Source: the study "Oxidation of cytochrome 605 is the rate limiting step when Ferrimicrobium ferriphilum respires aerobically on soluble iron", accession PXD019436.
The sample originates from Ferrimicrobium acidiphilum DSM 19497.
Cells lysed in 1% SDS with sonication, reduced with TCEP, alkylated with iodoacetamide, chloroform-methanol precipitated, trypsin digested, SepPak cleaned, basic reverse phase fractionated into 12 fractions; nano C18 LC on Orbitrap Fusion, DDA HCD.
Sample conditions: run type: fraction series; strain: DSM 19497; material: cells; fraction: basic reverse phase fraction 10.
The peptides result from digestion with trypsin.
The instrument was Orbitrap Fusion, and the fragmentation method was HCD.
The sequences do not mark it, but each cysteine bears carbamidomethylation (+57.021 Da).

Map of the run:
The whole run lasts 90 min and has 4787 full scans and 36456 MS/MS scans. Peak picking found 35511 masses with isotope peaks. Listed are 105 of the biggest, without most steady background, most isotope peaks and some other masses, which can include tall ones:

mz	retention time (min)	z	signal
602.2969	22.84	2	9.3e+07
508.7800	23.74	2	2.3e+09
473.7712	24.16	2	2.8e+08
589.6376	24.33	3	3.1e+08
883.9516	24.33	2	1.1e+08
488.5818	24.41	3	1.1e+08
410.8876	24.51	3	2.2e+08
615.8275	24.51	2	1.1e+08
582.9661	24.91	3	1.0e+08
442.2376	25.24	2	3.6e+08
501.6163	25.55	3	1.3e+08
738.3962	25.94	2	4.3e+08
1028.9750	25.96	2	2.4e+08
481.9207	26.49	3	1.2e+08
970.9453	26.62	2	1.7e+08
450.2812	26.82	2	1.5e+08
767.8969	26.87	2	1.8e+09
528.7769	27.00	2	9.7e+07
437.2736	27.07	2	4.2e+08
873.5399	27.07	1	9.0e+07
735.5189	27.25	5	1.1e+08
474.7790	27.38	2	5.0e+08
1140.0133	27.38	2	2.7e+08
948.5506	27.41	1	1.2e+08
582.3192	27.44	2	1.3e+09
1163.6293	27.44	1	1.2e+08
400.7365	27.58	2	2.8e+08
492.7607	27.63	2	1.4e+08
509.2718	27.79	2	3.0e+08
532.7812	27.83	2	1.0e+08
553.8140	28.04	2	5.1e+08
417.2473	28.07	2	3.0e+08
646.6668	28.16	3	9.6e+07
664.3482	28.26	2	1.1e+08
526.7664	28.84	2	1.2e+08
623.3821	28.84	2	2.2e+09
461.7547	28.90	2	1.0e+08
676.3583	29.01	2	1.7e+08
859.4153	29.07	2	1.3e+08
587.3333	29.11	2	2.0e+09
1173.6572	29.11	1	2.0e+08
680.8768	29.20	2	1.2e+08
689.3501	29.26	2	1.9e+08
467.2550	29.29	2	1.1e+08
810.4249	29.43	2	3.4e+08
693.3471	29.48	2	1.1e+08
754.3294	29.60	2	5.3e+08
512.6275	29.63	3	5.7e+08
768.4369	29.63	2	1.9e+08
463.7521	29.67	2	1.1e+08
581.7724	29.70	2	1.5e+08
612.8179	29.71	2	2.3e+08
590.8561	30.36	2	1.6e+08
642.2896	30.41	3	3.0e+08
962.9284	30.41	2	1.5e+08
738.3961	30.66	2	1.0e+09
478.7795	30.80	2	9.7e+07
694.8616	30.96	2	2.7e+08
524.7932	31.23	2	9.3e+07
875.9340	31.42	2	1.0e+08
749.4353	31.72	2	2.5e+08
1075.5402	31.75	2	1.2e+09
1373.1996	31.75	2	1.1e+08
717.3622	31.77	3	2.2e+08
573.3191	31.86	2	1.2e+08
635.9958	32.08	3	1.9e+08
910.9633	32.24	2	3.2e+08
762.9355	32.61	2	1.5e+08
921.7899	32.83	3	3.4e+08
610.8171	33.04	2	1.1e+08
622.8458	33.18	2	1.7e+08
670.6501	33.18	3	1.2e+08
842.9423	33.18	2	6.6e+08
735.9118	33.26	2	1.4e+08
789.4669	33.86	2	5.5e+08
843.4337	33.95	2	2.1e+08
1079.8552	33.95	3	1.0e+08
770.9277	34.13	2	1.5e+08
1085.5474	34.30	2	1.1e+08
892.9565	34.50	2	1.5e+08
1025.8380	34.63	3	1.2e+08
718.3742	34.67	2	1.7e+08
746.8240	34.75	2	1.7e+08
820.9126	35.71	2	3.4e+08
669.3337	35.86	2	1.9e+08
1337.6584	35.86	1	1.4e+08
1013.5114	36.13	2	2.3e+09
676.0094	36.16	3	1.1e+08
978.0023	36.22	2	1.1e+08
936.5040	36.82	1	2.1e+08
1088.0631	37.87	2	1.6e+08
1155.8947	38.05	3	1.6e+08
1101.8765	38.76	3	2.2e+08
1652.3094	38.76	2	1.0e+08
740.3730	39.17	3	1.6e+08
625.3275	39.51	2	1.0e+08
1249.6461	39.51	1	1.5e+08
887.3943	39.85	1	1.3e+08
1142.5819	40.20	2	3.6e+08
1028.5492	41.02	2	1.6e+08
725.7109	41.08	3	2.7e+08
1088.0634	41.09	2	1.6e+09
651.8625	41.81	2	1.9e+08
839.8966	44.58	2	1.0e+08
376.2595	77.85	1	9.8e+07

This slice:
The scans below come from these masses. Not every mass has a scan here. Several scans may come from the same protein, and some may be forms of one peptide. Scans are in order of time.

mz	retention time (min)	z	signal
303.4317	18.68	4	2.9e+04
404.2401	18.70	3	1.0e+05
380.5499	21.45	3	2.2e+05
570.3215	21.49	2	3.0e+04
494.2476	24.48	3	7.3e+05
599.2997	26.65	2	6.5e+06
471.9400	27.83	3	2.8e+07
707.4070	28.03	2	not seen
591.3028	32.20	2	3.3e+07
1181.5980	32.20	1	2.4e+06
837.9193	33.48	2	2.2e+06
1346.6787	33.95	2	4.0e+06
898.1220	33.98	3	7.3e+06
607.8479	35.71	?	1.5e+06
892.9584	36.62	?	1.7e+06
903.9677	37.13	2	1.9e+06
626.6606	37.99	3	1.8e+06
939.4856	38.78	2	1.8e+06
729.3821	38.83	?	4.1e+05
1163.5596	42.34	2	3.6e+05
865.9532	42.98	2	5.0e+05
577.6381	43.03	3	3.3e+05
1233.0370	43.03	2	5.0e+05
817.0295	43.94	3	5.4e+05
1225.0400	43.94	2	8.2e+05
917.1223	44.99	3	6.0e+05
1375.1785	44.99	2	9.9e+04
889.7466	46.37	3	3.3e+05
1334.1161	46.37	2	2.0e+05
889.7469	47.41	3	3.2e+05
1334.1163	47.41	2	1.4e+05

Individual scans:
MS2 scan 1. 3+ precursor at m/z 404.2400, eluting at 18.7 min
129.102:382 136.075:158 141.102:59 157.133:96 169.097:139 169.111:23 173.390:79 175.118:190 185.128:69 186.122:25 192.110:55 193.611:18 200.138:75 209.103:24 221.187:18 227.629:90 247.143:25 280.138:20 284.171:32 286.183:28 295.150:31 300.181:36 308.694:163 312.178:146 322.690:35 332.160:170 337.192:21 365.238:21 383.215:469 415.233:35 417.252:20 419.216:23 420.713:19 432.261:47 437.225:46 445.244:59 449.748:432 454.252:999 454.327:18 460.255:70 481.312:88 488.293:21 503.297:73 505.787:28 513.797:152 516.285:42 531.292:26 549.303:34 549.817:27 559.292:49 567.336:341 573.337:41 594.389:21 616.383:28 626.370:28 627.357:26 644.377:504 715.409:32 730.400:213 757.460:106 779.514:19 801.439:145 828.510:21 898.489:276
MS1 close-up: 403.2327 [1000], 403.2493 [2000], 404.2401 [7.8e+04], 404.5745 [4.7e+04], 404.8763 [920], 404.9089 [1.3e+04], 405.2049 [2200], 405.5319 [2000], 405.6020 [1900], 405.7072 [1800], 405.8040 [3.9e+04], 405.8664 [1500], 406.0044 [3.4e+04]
Fragment assignments: immonium Y 136.075; internal PA-CO 141.102; a2+ 157.133; internal PA 169.097; y1+ 175.118; b2+ 185.128; y3++ 192.110; internal AK 200.138; internal AH 209.103; y4++ 227.629; internal AAH 280.138; y5++ 284.171; y2-NH3+ 295.150; y2+ 312.178; b6++ 322.690; internal PAY 332.160; y3+ 383.215; y4-NH3+ 437.225; internal PAYL 445.244; y8++ 449.748; y4+ 454.252; internal KPAY 460.255; b5+ 481.312; y9++ 513.797; internal PAYLA 516.285; y5+ 567.336; a6+ 616.383; b6-H2O+ 626.370; b6+ 644.377; y6+ 730.400; b7+ 757.460; y7+ 801.439; y8+ 898.489
Sequences that fit:
* LAKPAYLAAHR: 0.99
Protein: Cytochrome c-type biogenesis protein (ccmH, A0A0D8FSW8)

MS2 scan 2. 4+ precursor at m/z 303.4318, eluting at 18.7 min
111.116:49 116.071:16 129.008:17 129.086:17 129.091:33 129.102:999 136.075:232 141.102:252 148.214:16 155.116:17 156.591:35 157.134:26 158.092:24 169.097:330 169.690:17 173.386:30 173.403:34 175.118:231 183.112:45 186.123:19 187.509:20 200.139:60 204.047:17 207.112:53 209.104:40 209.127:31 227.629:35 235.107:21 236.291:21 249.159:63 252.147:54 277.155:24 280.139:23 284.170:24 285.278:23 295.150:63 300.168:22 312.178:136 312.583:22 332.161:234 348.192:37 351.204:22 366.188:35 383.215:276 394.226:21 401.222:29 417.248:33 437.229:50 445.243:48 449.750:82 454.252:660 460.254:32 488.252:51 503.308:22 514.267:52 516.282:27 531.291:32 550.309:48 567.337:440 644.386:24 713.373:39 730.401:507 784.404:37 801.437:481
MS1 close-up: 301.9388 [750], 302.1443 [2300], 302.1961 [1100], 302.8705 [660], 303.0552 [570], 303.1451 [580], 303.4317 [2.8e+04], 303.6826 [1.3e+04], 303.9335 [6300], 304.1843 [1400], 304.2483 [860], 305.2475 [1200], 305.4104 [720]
Same neutral mass as scan 1, at another charge and at about the same time. Shared peaks include that scan's y3+, y4+, y4++, y5+, y5++, y6+, y7+ and y8++.
Fragment assignments: immonium Y 136.075; internal PA-CO 141.102; y2++ 156.591; a2+ 157.134; y1-NH3+ 158.092; internal PA 169.097; y1+ 175.118; internal AK 200.139; internal AY-CO 207.112; internal AH 209.104; y4++ 227.629; internal AY 235.107; internal YL-CO 249.159; internal YL 277.155; internal AAH 280.139; y5++ 284.170; y2-NH3+ 295.150; y8+++ 300.168; y2+ 312.178; internal PAY 332.161; internal AYL 348.192; y3-NH3+ 366.188; y3+ 383.215; y7++ 401.222; y4-NH3+ 437.229; internal PAYL 445.243; y8++ 449.750; y4+ 454.252; internal KPAY 460.254; internal PAYLA 516.282; y5-NH3+ 550.309; y5+ 567.337; y6-NH3+ 713.373; y6+ 730.401; y7-NH3+ 784.404; y7+ 801.437
Sequences that fit:
* LAKPAYLAAHR: 0.99
Protein: Cytochrome c-type biogenesis protein (ccmH, A0A0D8FSW8)

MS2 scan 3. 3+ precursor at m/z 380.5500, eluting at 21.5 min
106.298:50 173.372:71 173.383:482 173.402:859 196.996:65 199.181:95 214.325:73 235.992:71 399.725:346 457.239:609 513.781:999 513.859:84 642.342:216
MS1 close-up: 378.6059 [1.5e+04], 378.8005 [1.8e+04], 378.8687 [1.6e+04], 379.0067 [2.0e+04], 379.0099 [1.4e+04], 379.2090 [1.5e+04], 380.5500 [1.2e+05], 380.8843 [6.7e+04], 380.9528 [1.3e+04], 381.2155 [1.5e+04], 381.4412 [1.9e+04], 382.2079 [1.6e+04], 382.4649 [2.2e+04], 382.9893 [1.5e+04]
Fragment assignments: a2+ 199.181; y6++ 399.725; y7++ 457.239; y8++ 513.781; y5+ 642.342
Sequences that fit:
* LIDRPLRPC: 0.99
Protein: Polyribonucleotide nucleotidyltransferase (pnp, A0A0D8FYI0)

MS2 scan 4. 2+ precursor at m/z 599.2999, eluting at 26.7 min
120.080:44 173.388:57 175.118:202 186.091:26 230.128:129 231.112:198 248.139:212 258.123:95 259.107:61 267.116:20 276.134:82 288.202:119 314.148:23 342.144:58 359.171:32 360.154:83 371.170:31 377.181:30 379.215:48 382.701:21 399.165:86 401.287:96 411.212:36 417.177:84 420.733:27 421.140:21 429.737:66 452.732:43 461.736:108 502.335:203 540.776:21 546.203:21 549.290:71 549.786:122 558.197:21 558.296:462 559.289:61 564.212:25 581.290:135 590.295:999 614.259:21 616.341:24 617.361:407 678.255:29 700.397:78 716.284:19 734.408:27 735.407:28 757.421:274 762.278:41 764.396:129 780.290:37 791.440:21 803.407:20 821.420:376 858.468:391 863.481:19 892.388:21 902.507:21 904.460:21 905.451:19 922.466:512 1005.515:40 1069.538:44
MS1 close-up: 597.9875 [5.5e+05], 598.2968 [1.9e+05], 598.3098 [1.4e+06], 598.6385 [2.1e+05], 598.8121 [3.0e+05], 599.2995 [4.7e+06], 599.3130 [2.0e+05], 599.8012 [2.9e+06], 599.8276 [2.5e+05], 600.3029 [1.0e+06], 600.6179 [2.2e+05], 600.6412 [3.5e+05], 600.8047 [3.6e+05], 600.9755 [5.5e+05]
Fragment assignments: immonium F 120.080; y1+ 175.118; a2+ 248.139; b2-H2O+ 258.123; b2-NH3+ 259.107; b2+ 276.134; y2+ 288.202; b3-H2O+ 359.171; b3-NH3+ 360.154; b3+ 377.181; y7-CH4SO++ 379.215; y6++ 382.701; y3+ 401.287; y7++ 411.212; b4-NH3+ 417.177; internal TGM[+15.9949]D 421.140; y8-CH4SO++ 429.737; y8-H2O++ 452.732; y8++ 461.736; y4+ 502.335; b5-NH3+ 564.212; precursor-H2O++ 590.295; y5+ 617.361; b6-H2O+ 678.255; y6-CH4SO+ 700.397; y7-CH4SO+ 757.421; y6+ 764.396; b7-NH3+ 780.290; y7-H2O+ 803.407; y7+ 821.420; y8-CH4SO+ 858.468; b8-H2O+ 892.388; y8-H2O+ 904.460; y8+ 922.466; y9+ 1069.538
Sequences that fit:
* QFTGM[+15.9949]DTLIR: 0.99
Protein: Polyribonucleotide nucleotidyltransferase (pnp, A0A0D8FYI0)

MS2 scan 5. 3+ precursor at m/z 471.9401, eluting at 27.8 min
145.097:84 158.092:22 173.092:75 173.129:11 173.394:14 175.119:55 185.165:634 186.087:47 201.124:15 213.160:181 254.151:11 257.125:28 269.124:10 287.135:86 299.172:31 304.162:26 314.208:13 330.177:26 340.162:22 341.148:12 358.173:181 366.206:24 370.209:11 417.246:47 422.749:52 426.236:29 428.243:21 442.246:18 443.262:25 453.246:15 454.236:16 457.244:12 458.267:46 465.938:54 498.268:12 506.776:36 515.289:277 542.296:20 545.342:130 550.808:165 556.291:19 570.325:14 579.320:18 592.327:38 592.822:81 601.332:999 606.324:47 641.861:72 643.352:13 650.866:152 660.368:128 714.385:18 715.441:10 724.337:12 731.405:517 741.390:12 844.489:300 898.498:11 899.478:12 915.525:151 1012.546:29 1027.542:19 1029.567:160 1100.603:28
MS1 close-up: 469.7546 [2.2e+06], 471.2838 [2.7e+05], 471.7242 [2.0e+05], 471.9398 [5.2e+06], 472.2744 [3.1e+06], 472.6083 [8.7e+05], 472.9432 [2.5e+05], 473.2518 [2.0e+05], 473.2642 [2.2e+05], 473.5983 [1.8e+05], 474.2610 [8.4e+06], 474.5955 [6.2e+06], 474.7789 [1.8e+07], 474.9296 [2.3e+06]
Fragment assignments: internal TA-CO 145.097; y1-NH3+ 158.092; internal TA 173.092; internal VT-CO 173.129; y1+ 175.119; a2+ 185.165; internal AN 186.087; internal VT 201.124; b2+ 213.160; internal ANA 257.125; y2-NH3+ 287.135; internal NAI 299.172; y2+ 304.162; b3+ 314.208; internal TANA 358.173; y6++ 366.206; internal ANAI 370.209; y3+ 417.246; y7++ 422.749; y8++ 458.267; precursor-H2O+++ 465.938; y9-NH3++ 506.776; y9++ 515.289; y10-NH3++ 542.296; y4+ 545.342; y10++ 550.808; b6+ 570.325; y11-H2O++ 592.327; y11-NH3++ 592.822; y11++ 601.332; y12-H2O++ 641.861; y12++ 650.866; y5+ 660.368; y6-NH3+ 714.385; y6+ 731.405; y7+ 844.489; y8-NH3+ 898.498; y8+ 915.525; y9-NH3+ 1012.546; y9+ 1029.567; y10+ 1100.603
Sequences that fit:
* LVTANAIADKLER: 0.99
Protein: Polyribonucleotide nucleotidyltransferase (pnp, A0A0D8FYI0)

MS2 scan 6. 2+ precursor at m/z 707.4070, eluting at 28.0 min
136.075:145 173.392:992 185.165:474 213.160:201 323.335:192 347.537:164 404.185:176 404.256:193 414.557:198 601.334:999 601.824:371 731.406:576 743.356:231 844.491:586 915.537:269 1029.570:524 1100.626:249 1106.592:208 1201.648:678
Same neutral mass as scan 5, in a different charge state and at about the same time. The peaks in common include scan 5's b2+, y6+, y7+, y8+, y9+, y10+ and y11++.
Fragment assignments: a2+ 185.165; b2+ 213.160; y11++ 601.334; y6+ 731.406; y7+ 844.491; y8+ 915.537; y9+ 1029.570; y10+ 1100.626; y11+ 1201.648
Sequences that fit:
* LVTANAIADKLER: 0.99
Protein: Polyribonucleotide nucleotidyltransferase (pnp, A0A0D8FYI0)

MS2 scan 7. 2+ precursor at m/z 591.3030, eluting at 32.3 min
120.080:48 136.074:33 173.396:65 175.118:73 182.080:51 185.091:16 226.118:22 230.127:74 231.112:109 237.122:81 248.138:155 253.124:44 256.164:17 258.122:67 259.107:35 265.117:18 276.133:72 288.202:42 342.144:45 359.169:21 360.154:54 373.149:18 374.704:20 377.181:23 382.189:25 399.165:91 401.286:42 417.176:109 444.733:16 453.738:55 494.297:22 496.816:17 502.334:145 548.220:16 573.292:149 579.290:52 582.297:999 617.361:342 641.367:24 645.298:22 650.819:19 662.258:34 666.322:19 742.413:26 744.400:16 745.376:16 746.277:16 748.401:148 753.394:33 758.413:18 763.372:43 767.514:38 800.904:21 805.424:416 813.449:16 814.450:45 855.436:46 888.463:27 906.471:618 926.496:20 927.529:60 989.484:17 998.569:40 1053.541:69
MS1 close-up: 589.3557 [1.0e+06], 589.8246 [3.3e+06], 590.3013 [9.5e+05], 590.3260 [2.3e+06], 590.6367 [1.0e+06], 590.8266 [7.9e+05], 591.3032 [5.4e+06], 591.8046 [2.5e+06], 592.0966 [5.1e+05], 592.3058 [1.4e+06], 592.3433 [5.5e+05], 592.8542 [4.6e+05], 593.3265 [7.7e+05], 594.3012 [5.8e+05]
Against scan 4, this peptide measures about 15.99 Da lighter. The peaks in common include scan 4's b2+, b3+, y1+, y2+, y3+, y4+ and y5+. Shifted by that mass, divided by the ion's charge: that scan's y6+ to 748.401, y6++ to 374.704, y7+ to 805.424, y8+ to 906.471, y8++ to 453.738.
Fragment assignments: immonium F 120.080; y1+ 175.118; a2+ 248.138; b2-H2O+ 258.122; b2-NH3+ 259.107; b2+ 276.133; y2+ 288.202; b3-H2O+ 359.169; b3-NH3+ 360.154; y6++ 374.704; b3+ 377.181; y3+ 401.286; b4-NH3+ 417.176; y8-H2O++ 444.733; y8++ 453.738; y4+ 502.334; b5-NH3+ 548.220; precursor-H2O++ 582.297; y5+ 617.361; b6-H2O+ 662.258; y6+ 748.401; y7+ 805.424; y8-H2O+ 888.463; y8+ 906.471; y9+ 1053.541
Sequences that fit:
* QFTGMDTLIR: 0.99
Protein: Polyribonucleotide nucleotidyltransferase (pnp, A0A0D8FYI0)

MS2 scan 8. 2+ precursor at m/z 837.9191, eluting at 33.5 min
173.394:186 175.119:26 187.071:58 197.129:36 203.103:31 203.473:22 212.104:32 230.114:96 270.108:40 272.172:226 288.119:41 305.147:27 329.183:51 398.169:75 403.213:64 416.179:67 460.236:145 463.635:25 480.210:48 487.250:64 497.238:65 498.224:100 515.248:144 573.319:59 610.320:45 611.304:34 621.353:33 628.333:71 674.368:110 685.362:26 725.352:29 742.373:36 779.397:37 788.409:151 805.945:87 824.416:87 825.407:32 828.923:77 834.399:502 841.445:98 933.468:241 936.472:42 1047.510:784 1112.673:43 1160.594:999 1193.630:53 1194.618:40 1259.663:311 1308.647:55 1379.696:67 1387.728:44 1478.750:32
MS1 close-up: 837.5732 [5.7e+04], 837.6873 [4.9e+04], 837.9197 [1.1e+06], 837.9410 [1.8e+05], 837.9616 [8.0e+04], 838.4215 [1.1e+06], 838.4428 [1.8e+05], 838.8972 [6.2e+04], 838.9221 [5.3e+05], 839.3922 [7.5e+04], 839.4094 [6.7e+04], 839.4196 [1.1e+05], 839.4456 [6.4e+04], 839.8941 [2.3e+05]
Fragment assignments: y1+ 175.119; b2+ 187.071; internal TQ-H2O 212.104; internal TQ 230.114; b3-H2O+ 270.108; y2+ 272.172; b3+ 288.119; internal TQV 329.183; b4-H2O+ 398.169; y3+ 403.213; b4+ 416.179; y4+ 460.236; a5+ 487.250; b5-H2O+ 497.238; b5-NH3+ 498.224; b5+ 515.248; y5+ 573.319; b6-H2O+ 610.320; b6-NH3+ 611.304; b6+ 628.333; y6+ 674.368; y12-H2O++ 685.362; b7-NH3+ 725.352; b7+ 742.373; b8-NH3+ 824.416; precursor-H2O++ 828.923; y7+ 834.399; b8+ 841.445; y8+ 933.468; y9+ 1047.510; y10+ 1160.594; y11+ 1259.663; y12+ 1387.728
Sequences that fit:
* GETQVLNVCTLGMPR: 0.99
Protein: Polyribonucleotide nucleotidyltransferase (pnp, A0A0D8FYI0)

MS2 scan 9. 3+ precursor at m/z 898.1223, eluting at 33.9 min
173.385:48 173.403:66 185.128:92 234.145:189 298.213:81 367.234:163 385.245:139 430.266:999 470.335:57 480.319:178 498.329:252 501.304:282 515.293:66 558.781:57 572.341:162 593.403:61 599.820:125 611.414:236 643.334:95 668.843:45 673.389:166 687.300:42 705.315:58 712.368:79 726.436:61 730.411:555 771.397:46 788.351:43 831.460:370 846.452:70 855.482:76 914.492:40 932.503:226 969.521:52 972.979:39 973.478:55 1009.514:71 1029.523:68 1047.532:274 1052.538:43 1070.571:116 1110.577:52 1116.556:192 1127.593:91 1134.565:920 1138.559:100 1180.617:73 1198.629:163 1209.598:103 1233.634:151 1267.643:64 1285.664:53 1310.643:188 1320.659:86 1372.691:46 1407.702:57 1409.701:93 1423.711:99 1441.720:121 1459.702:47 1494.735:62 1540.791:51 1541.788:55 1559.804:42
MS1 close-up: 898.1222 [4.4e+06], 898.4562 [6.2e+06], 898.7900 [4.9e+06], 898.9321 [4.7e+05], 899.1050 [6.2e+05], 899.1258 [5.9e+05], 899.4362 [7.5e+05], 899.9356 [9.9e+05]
Fragment assignments: b2+ 185.128; y2+ 234.145; b3+ 298.213; b4-H2O+ 367.234; b4+ 385.245; y4+ 430.266; a5+ 470.335; b5-H2O+ 480.319; b5+ 498.329; y5+ 501.304; y12-H2O++ 558.781; y6+ 572.341; b6-H2O+ 593.403; b6+ 611.414; y7+ 673.389; b7+ 726.436; y8+ 730.411; y9+ 831.460; b8+ 855.482; y10-H2O+ 914.492; y10+ 932.503; b9+ 969.521; y11-H2O+ 1029.523; y11+ 1047.532; b10+ 1070.571; b11-NH3+ 1110.577; y12-H2O+ 1116.556; b11+ 1127.593; y12+ 1134.565; b12-H2O+ 1180.617; b12+ 1198.629; y13+ 1233.634; b13-H2O+ 1267.643; b13+ 1285.664; y14+ 1320.659; b14+ 1372.691; y15+ 1407.702; b15-H2O+ 1441.720; y16+ 1494.735; b16-H2O+ 1540.791; b16-H2O+ M+1 1541.788
Sequences that fit:
* LALSLIDENTGASSSVSDTTGTAAPVSK: 0.99
Protein: Polyribonucleotide nucleotidyltransferase (pnp, A0A0D8FYI0)
Probable co-eluting peptide: GSGWVTAEYAM[+15.9949]LPAATR [z=2] - y5+ 515.293; y8+ 846.452; y9+ 1009.514; y10+ 1138.559; y11+ 1209.598; y12+ 1310.643; y13+ 1409.701

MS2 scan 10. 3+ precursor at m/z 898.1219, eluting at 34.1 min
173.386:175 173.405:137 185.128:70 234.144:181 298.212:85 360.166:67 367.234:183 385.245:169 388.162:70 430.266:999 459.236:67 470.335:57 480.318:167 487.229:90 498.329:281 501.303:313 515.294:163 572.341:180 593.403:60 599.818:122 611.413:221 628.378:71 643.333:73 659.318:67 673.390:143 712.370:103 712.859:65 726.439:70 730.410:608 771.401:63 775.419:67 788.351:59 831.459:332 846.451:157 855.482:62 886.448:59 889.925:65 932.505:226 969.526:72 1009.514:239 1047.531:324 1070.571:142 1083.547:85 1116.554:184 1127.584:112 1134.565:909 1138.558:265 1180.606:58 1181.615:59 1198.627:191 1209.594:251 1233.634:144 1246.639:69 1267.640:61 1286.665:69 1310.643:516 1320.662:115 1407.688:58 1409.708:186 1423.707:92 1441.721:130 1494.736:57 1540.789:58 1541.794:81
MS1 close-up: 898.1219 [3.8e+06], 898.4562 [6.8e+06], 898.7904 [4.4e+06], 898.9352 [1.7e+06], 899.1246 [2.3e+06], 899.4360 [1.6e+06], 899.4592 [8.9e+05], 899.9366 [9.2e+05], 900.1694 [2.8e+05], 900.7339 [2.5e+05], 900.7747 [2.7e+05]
The same precursor as scan 9 and at about the same time. Recurring here: scan 9's y9+, y10+, y11+, y12+, y13+, y14+, y15+ and y16+.
Fragment assignments: b2+ 185.128; y2+ 234.144; b3+ 298.212; b4-H2O+ 367.234; b4+ 385.245; y4+ 430.266; a5+ 470.335; b5-H2O+ 480.318; b5+ 498.329; y5+ 501.303; y6+ 572.341; b6-H2O+ 593.403; b6+ 611.413; y7+ 673.390; b7+ 726.439; y8+ 730.410; y9+ 831.459; b8+ 855.482; y10+ 932.505; b9+ 969.526; y11+ 1047.531; b10+ 1070.571; y12-H2O+ 1116.554; b11+ 1127.584; y12+ 1134.565; b12-NH3+ 1181.615; b12+ 1198.627; y13+ 1233.634; y14+ 1320.662; y15+ 1407.688; b15-H2O+ 1441.721; y16+ 1494.736; b16-H2O+ 1540.789; b16-H2O+ M+1 1541.794
Sequences that fit:
* LALSLIDENTGASSSVSDTTGTAAPVSK: 0.99
Protein: Polyribonucleotide nucleotidyltransferase (pnp, A0A0D8FYI0)
Probable co-eluting peptide: GSGWVTAEYAM[+15.9949]LPAATR [z=2] - b4+ 388.162; b5+ 487.229; y5+ 515.294; y6+ 628.378; b7+ 659.318; y8+ 846.451; y9+ 1009.514; y10+ 1138.558; y11+ 1209.594; y12+ 1310.643; y13+ 1409.708

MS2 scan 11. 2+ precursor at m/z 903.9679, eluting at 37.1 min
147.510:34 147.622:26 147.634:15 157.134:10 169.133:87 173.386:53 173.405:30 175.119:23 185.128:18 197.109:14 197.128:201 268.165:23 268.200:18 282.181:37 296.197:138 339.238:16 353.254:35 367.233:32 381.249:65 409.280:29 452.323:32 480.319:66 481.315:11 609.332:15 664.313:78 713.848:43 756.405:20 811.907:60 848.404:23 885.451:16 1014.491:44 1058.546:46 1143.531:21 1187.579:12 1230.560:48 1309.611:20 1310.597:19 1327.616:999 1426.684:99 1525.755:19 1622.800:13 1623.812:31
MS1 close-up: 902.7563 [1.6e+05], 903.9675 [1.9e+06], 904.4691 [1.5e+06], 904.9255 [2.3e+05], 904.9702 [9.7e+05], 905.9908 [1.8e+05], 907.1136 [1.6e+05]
Fragment assignments: a2+ 157.134; internal PV-CO 169.133; y1+ 175.119; b2+ 185.128; internal PV 197.128; internal APV 268.165; b3+ 282.181; internal PVV 296.197; a4+ 353.254; internal APVV 367.233; b4+ 381.249; a5+ 452.323; b5+ 480.319; y5+ 609.332; y11++ 664.313; y12++ 713.848; y6+ 756.405; y14++ 811.907; y7+ 885.451; y8+ 1014.491; y9+ 1143.531; y10+ 1230.560; y11-H2O+ 1309.611; y11-NH3+ 1310.597; y11+ 1327.616; y12+ 1426.684; y13+ 1525.755; y14+ 1622.800
Sequences that fit:
* LAPVVPSEEEFSYALR: 0.99
Protein: Polyribonucleotide nucleotidyltransferase (pnp, A0A0D8FYI0)

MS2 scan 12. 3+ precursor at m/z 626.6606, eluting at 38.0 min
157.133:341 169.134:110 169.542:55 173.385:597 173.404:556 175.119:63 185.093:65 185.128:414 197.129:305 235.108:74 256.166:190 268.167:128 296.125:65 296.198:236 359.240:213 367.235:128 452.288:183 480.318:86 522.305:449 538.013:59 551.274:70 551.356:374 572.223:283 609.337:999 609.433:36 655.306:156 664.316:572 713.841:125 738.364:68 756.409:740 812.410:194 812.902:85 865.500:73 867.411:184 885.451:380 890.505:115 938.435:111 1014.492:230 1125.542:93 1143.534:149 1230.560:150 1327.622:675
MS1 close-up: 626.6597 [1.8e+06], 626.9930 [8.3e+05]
Compared with scan 11, this peptide measures about 71.04 Da heavier. Recurring here: that scan's y6+, y7+, y8+, y9+, y10+, y11+, y11++ and y12++. Moved by the same mass: that scan's b2+ to 256.166 (b3+ here), b4+ to 452.288 (b5+ here), b5+ to 551.356 (b6+ here).
Fragment assignments: a2+ 157.133; internal PV-CO 169.134; y1+ 175.119; internal PS 185.093; b2+ 185.128; internal PV 197.129; internal FS 235.108; b3+ 256.166; internal APV 268.167; internal PVV 296.198; y3+ 359.240; internal APVV 367.235; b5+ 452.288; y4+ 522.305; b6+ 551.356; internal PSEEE 572.223; y5+ 609.337; y11-H2O++ 655.306; y11++ 664.316; y12++ 713.841; y6+ 756.409; y7+ 885.451; y8+ 1014.492; y9+ 1143.534; y10+ 1230.560; y11+ 1327.622
Sequences that fit:
* ALAPVVPSEEEFSYALR: 0.99
Protein: Polyribonucleotide nucleotidyltransferase (pnp, A0A0D8FYI0)

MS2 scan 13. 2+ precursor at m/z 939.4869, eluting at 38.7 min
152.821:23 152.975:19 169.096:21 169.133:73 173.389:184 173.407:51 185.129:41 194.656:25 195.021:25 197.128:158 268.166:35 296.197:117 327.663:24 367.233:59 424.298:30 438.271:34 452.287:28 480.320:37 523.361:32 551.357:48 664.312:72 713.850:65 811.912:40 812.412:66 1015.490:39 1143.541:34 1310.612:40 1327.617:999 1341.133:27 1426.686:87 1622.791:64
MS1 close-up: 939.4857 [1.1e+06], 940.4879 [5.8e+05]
Same neutral mass as scan 12, at another charge. Shared peaks include that scan's b2+, b5+, b6+, y9+, y11+, y11++ and y12++.
Fragment assignments: internal AP 169.096; internal PV-CO 169.133; b2+ 185.129; internal PV 197.128; internal APV 268.166; internal PVV 296.197; internal APVV 367.233; b5+ 452.287; a6+ 523.361; b6+ 551.357; y11++ 664.312; y12++ 713.850; y14++ 811.912; y14++ M+1 812.412; y9+ 1143.541; y11+ 1327.617; y12+ 1426.686; y14+ 1622.791
Sequences that fit:
* ALAPVVPSEEEFSYALR: 0.90
Protein: Polyribonucleotide nucleotidyltransferase (pnp, A0A0D8FYI0)

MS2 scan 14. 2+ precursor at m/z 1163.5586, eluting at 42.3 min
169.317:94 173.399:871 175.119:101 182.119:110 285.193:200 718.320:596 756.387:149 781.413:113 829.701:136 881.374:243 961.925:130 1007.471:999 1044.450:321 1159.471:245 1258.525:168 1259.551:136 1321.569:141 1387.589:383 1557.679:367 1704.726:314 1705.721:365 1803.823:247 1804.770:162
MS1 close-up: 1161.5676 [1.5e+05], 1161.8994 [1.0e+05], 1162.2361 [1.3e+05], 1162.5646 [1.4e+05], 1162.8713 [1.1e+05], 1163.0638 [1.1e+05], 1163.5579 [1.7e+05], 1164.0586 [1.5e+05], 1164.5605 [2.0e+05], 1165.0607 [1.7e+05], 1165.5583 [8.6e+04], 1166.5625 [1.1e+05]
Fragment assignments: y1+ 175.119; y6+ 718.320; y7+ 881.374; y17++ 1007.471; y8+ 1044.450; y9+ 1159.471; y10+ 1258.525; y11+ 1387.589; y13+ 1557.679; y14+ 1704.726; y14+ M+1 1705.721; y15+ 1803.823
Sequences that fit:
* AAGLPIVM[+15.9949]GLEVDYYPEAMDR: 0.99
Protein: Histidinol-phosphatase (FEAC_18500, A0A0D8FTC4)

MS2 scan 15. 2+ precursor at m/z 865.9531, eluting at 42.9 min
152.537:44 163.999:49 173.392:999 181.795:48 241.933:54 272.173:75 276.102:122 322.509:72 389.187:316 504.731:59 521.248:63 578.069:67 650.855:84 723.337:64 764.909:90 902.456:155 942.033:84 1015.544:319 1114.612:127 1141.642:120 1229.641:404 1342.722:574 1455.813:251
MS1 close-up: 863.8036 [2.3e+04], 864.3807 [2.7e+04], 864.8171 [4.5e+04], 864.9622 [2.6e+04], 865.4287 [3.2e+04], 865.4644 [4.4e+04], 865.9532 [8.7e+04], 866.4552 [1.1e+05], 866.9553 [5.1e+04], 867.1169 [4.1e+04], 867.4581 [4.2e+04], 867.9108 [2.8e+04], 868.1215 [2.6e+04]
Fragment assignments: y2+ 272.173; b2+ 276.102; b3+ 389.187; y8+ 902.456; y9+ 1015.544; y10+ 1114.612; y11+ 1229.641; y12+ 1342.722; y13+ 1455.813
Sequences that fit:
* M[+15.9949]QIIDVIEQ[+0.9840]TISAPR: 0.90
Protein: Polyribonucleotide nucleotidyltransferase (pnp, A0A0D8FYI0)

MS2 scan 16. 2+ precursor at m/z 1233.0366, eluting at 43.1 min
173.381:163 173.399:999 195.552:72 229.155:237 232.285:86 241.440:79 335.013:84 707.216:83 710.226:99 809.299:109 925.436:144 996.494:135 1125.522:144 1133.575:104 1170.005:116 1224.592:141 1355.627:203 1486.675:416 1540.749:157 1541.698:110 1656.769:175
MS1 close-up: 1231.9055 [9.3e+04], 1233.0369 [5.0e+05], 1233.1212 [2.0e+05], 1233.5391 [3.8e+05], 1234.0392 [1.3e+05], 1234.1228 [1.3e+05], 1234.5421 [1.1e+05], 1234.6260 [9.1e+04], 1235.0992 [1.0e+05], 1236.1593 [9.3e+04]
Fragment assignments: b7+ 710.226; b8+ 809.299; y8+ 925.436; y9+ 996.494; y10+ 1125.522; y11+ 1224.592; y12+ 1355.627; y13+ 1486.675; y15+ 1656.769
Sequences that fit:
* M[+15.9949]TSDGSDVAVMMVEAGGTEFTWK: 0.90
Protein: Polyribonucleotide nucleotidyltransferase (pnp, A0A0D8FYI0)

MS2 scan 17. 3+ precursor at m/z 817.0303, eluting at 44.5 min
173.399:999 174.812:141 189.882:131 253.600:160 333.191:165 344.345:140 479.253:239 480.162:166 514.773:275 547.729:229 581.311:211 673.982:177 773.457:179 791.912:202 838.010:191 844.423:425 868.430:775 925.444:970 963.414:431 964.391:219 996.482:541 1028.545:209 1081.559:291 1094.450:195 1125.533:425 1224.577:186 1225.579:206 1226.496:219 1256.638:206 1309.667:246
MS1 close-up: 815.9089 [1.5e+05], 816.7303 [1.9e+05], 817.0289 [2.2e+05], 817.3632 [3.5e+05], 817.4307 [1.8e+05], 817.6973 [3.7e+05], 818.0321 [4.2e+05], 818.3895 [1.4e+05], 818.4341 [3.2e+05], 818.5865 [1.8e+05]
Against scan 16, this peptide measures about 15.99 Da lighter. Shared peaks include that scan's y8+, y9+, y10+ and y11+.
Fragment assignments: y2+ 333.191; y4+ 581.311; y7+ 868.430; y8+ 925.444; b10+ 963.414; y9+ 996.482; b11+ 1094.450; y10+ 1125.533; y11+ 1224.577; y11+ M+1 1225.579
Sequences that fit:
* MTSDGSDVAVMMVEAGGTEFTWK: 0.90
Protein: Polyribonucleotide nucleotidyltransferase (pnp, A0A0D8FYI0)

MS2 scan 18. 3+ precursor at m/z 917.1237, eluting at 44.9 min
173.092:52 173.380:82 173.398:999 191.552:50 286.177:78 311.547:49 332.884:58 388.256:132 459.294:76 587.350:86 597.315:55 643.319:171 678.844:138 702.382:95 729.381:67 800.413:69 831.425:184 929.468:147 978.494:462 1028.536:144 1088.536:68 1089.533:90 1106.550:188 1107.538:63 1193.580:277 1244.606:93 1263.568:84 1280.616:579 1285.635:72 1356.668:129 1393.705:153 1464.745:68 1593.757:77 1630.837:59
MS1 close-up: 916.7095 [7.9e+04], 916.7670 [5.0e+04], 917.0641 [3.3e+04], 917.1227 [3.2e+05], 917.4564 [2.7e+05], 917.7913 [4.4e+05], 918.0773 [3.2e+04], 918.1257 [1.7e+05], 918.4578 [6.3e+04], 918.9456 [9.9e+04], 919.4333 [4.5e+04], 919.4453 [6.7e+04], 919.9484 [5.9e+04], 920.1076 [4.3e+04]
Fragment assignments: b2+ 173.092; b3+ 286.177; y4+ 388.256; y5+ 459.294; y6+ 587.350; y7+ 702.382; b7+ 729.381; b8+ 800.413; y8+ 831.425; b9+ 929.468; y9+ 978.494; b10+ 1028.536; y10-H2O+ 1088.536; y10-NH3+ 1089.533; y10+ 1106.550; y11+ 1193.580; y12+ 1280.616; b12+ 1285.635; b13+ 1356.668; y13+ 1393.705; y14+ 1464.745
Sequences that fit:
* TAIESINAEVQEALSSQFEDQAGAIK: 0.99
Protein: Polyribonucleotide nucleotidyltransferase (pnp, A0A0D8FYI0)

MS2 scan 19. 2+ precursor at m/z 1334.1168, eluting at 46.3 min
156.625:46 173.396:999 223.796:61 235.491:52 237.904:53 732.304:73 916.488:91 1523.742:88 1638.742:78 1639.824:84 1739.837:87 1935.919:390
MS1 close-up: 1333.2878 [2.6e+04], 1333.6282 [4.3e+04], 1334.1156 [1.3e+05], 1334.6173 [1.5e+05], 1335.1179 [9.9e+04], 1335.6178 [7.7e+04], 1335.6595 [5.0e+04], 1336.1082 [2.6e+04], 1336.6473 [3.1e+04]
Fragment assignments: b6+ 732.304; y9+ 916.488; y14+ 1523.742; y15+ 1638.742; y16+ 1739.837; y18+ 1935.919
Sequences that fit:
* EPMSWTPVTDYSDEIAQAVQ[+0.9840]TAAR: 0.30
* EPMSWTPVTDYSDEIAQ[+0.9840]AVQTAAR: 0.25
The doubt is over which residue is modified.
Protein: Polyribonucleotide nucleotidyltransferase (pnp, A0A0D8FYI0), if the peptide is right

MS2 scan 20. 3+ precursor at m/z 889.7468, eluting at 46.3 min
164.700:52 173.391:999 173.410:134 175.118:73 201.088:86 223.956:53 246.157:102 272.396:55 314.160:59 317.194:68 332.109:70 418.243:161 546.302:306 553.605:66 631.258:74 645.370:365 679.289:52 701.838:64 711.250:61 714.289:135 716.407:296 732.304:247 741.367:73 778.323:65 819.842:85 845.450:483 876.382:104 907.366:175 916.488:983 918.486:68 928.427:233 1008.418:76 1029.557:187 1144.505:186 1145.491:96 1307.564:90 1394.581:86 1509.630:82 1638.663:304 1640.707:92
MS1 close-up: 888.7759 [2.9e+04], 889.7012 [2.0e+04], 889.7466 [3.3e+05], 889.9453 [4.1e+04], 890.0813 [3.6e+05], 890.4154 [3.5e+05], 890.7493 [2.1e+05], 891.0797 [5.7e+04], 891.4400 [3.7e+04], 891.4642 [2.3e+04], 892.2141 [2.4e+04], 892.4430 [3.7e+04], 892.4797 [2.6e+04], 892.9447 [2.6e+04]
Fragment assignments: y1+ 175.118; internal AQ[+0.9840] 201.088; y2+ 246.157; y3+ 317.194; internal SDE 332.109; y4+ 418.243; y5+ 546.302; b5+ 631.258; y6+ 645.370; b6-H2O+ 714.289; y7+ 716.407; b6+ 732.304; y8+ 845.450; y9+ 916.488; b8+ 928.427; b10+ 1144.505; b11+ 1307.564; b13+ 1509.630; b14+ 1638.663
Sequences that fit:
* EPMSWTPVTDYSDEIAQ[+0.9840]AVQTAAR: 0.95
Protein: Polyribonucleotide nucleotidyltransferase (pnp, A0A0D8FYI0)

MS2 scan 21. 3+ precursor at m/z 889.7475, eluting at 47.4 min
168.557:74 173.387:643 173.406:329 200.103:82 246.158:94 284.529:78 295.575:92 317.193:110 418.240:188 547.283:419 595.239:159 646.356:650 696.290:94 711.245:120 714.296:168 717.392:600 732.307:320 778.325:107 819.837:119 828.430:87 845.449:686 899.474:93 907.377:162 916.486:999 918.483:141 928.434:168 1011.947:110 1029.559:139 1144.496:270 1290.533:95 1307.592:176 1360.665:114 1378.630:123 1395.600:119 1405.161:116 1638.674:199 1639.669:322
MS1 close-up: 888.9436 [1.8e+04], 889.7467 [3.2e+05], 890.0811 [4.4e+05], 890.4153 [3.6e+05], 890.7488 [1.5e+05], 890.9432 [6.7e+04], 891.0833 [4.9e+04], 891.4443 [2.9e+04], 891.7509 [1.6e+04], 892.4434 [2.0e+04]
Same precursor as scan 20. A modification may sit on another residue here, which would move the fragments between the two sites. Recurring here: that scan's b8+, b10+, b14+, y2+, y3+, y4+, y8+ and y9+.
Fragment assignments: internal AQ 200.103; y2+ 246.158; y3+ 317.193; y4+ 418.240; y5+ 547.283; y6+ 646.356; b6-H2O+ 714.296; y7+ 717.392; b6+ 732.307; y8-NH3+ 828.430; y8+ 845.449; y9-NH3+ 899.474; y9+ 916.486; b8+ 928.434; y10+ 1029.559; b10+ 1144.496; y13+ 1360.665; b14+ 1638.674; b14+ M+1 1639.669
Sequences that fit:
* EPMSWTPVTDYSDEIAQAVQ[+0.9840]TAAR: 0.99
Protein: Polyribonucleotide nucleotidyltransferase (pnp, A0A0D8FYI0)

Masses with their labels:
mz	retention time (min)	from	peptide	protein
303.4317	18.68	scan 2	LAKPAYLAAHR	ccmH
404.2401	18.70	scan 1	LAKPAYLAAHR	ccmH
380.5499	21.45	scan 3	LIDRPLRPC	pnp
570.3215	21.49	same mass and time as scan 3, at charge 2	LIDRPLRPC	pnp
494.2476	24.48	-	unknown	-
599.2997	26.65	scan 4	QFTGM[+15.9949]DTLIR	pnp
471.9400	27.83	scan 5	LVTANAIADKLER	pnp
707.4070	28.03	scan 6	LVTANAIADKLER	pnp
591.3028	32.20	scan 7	QFTGMDTLIR	pnp
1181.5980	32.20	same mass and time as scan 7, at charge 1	QFTGMDTLIR	pnp
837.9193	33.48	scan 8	GETQVLNVCTLGMPR	pnp
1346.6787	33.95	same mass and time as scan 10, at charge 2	LALSLIDENTGASSSVSDTTGTAAPVSK	pnp
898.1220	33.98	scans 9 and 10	LALSLIDENTGASSSVSDTTGTAAPVSK	pnp
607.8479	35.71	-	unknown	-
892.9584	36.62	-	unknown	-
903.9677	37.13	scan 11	LAPVVPSEEEFSYALR	pnp
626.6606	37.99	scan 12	ALAPVVPSEEEFSYALR	pnp
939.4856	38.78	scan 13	ALAPVVPSEEEFSYALR	pnp
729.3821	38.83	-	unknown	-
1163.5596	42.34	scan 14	AAGLPIVM[+15.9949]GLEVDYYPEAMDR	Histidinol-phosphatase (A0A0D8FTC4)
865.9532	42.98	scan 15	M[+15.9949]QIIDVIEQ[+0.9840]TISAPR	pnp
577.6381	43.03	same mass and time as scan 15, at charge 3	M[+15.9949]QIIDVIEQ[+0.9840]TISAPR	pnp
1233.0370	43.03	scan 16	M[+15.9949]TSDGSDVAVMMVEAGGTEFTWK	pnp
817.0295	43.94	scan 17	MTSDGSDVAVMMVEAGGTEFTWK	pnp
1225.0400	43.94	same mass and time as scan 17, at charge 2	MTSDGSDVAVMMVEAGGTEFTWK	pnp
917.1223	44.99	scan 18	TAIESINAEVQEALSSQFEDQAGAIK	pnp
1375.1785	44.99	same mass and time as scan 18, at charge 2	TAIESINAEVQEALSSQFEDQAGAIK	pnp
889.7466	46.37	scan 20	EPMSWTPVTDYSDEIAQ[+0.9840]AVQTAAR	pnp
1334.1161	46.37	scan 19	EPMSWTPVTDYSDEIAQAVQ[+0.9840]TAAR (only a guess)	pnp, if the peptide is right
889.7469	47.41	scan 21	EPMSWTPVTDYSDEIAQAVQ[+0.9840]TAAR	pnp
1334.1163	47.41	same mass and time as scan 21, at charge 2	EPMSWTPVTDYSDEIAQAVQ[+0.9840]TAAR	pnp

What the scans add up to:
- Scans 3, 4, 5, 6, 7, 8, 9, 10, 11, 12, 13, 15, 16, 17, 18, 20 and 21: 11 peptides of Polyribonucleotide nucleotidyltransferase (pnp, A0A0D8FYI0). These scans cover residues 9-18, 95-103, 185-207, 250-273, 276-288, 290-315, 367-381, 431-447, 552-566 and 712-739 of its 768 residues. Scan 19 may belong here too.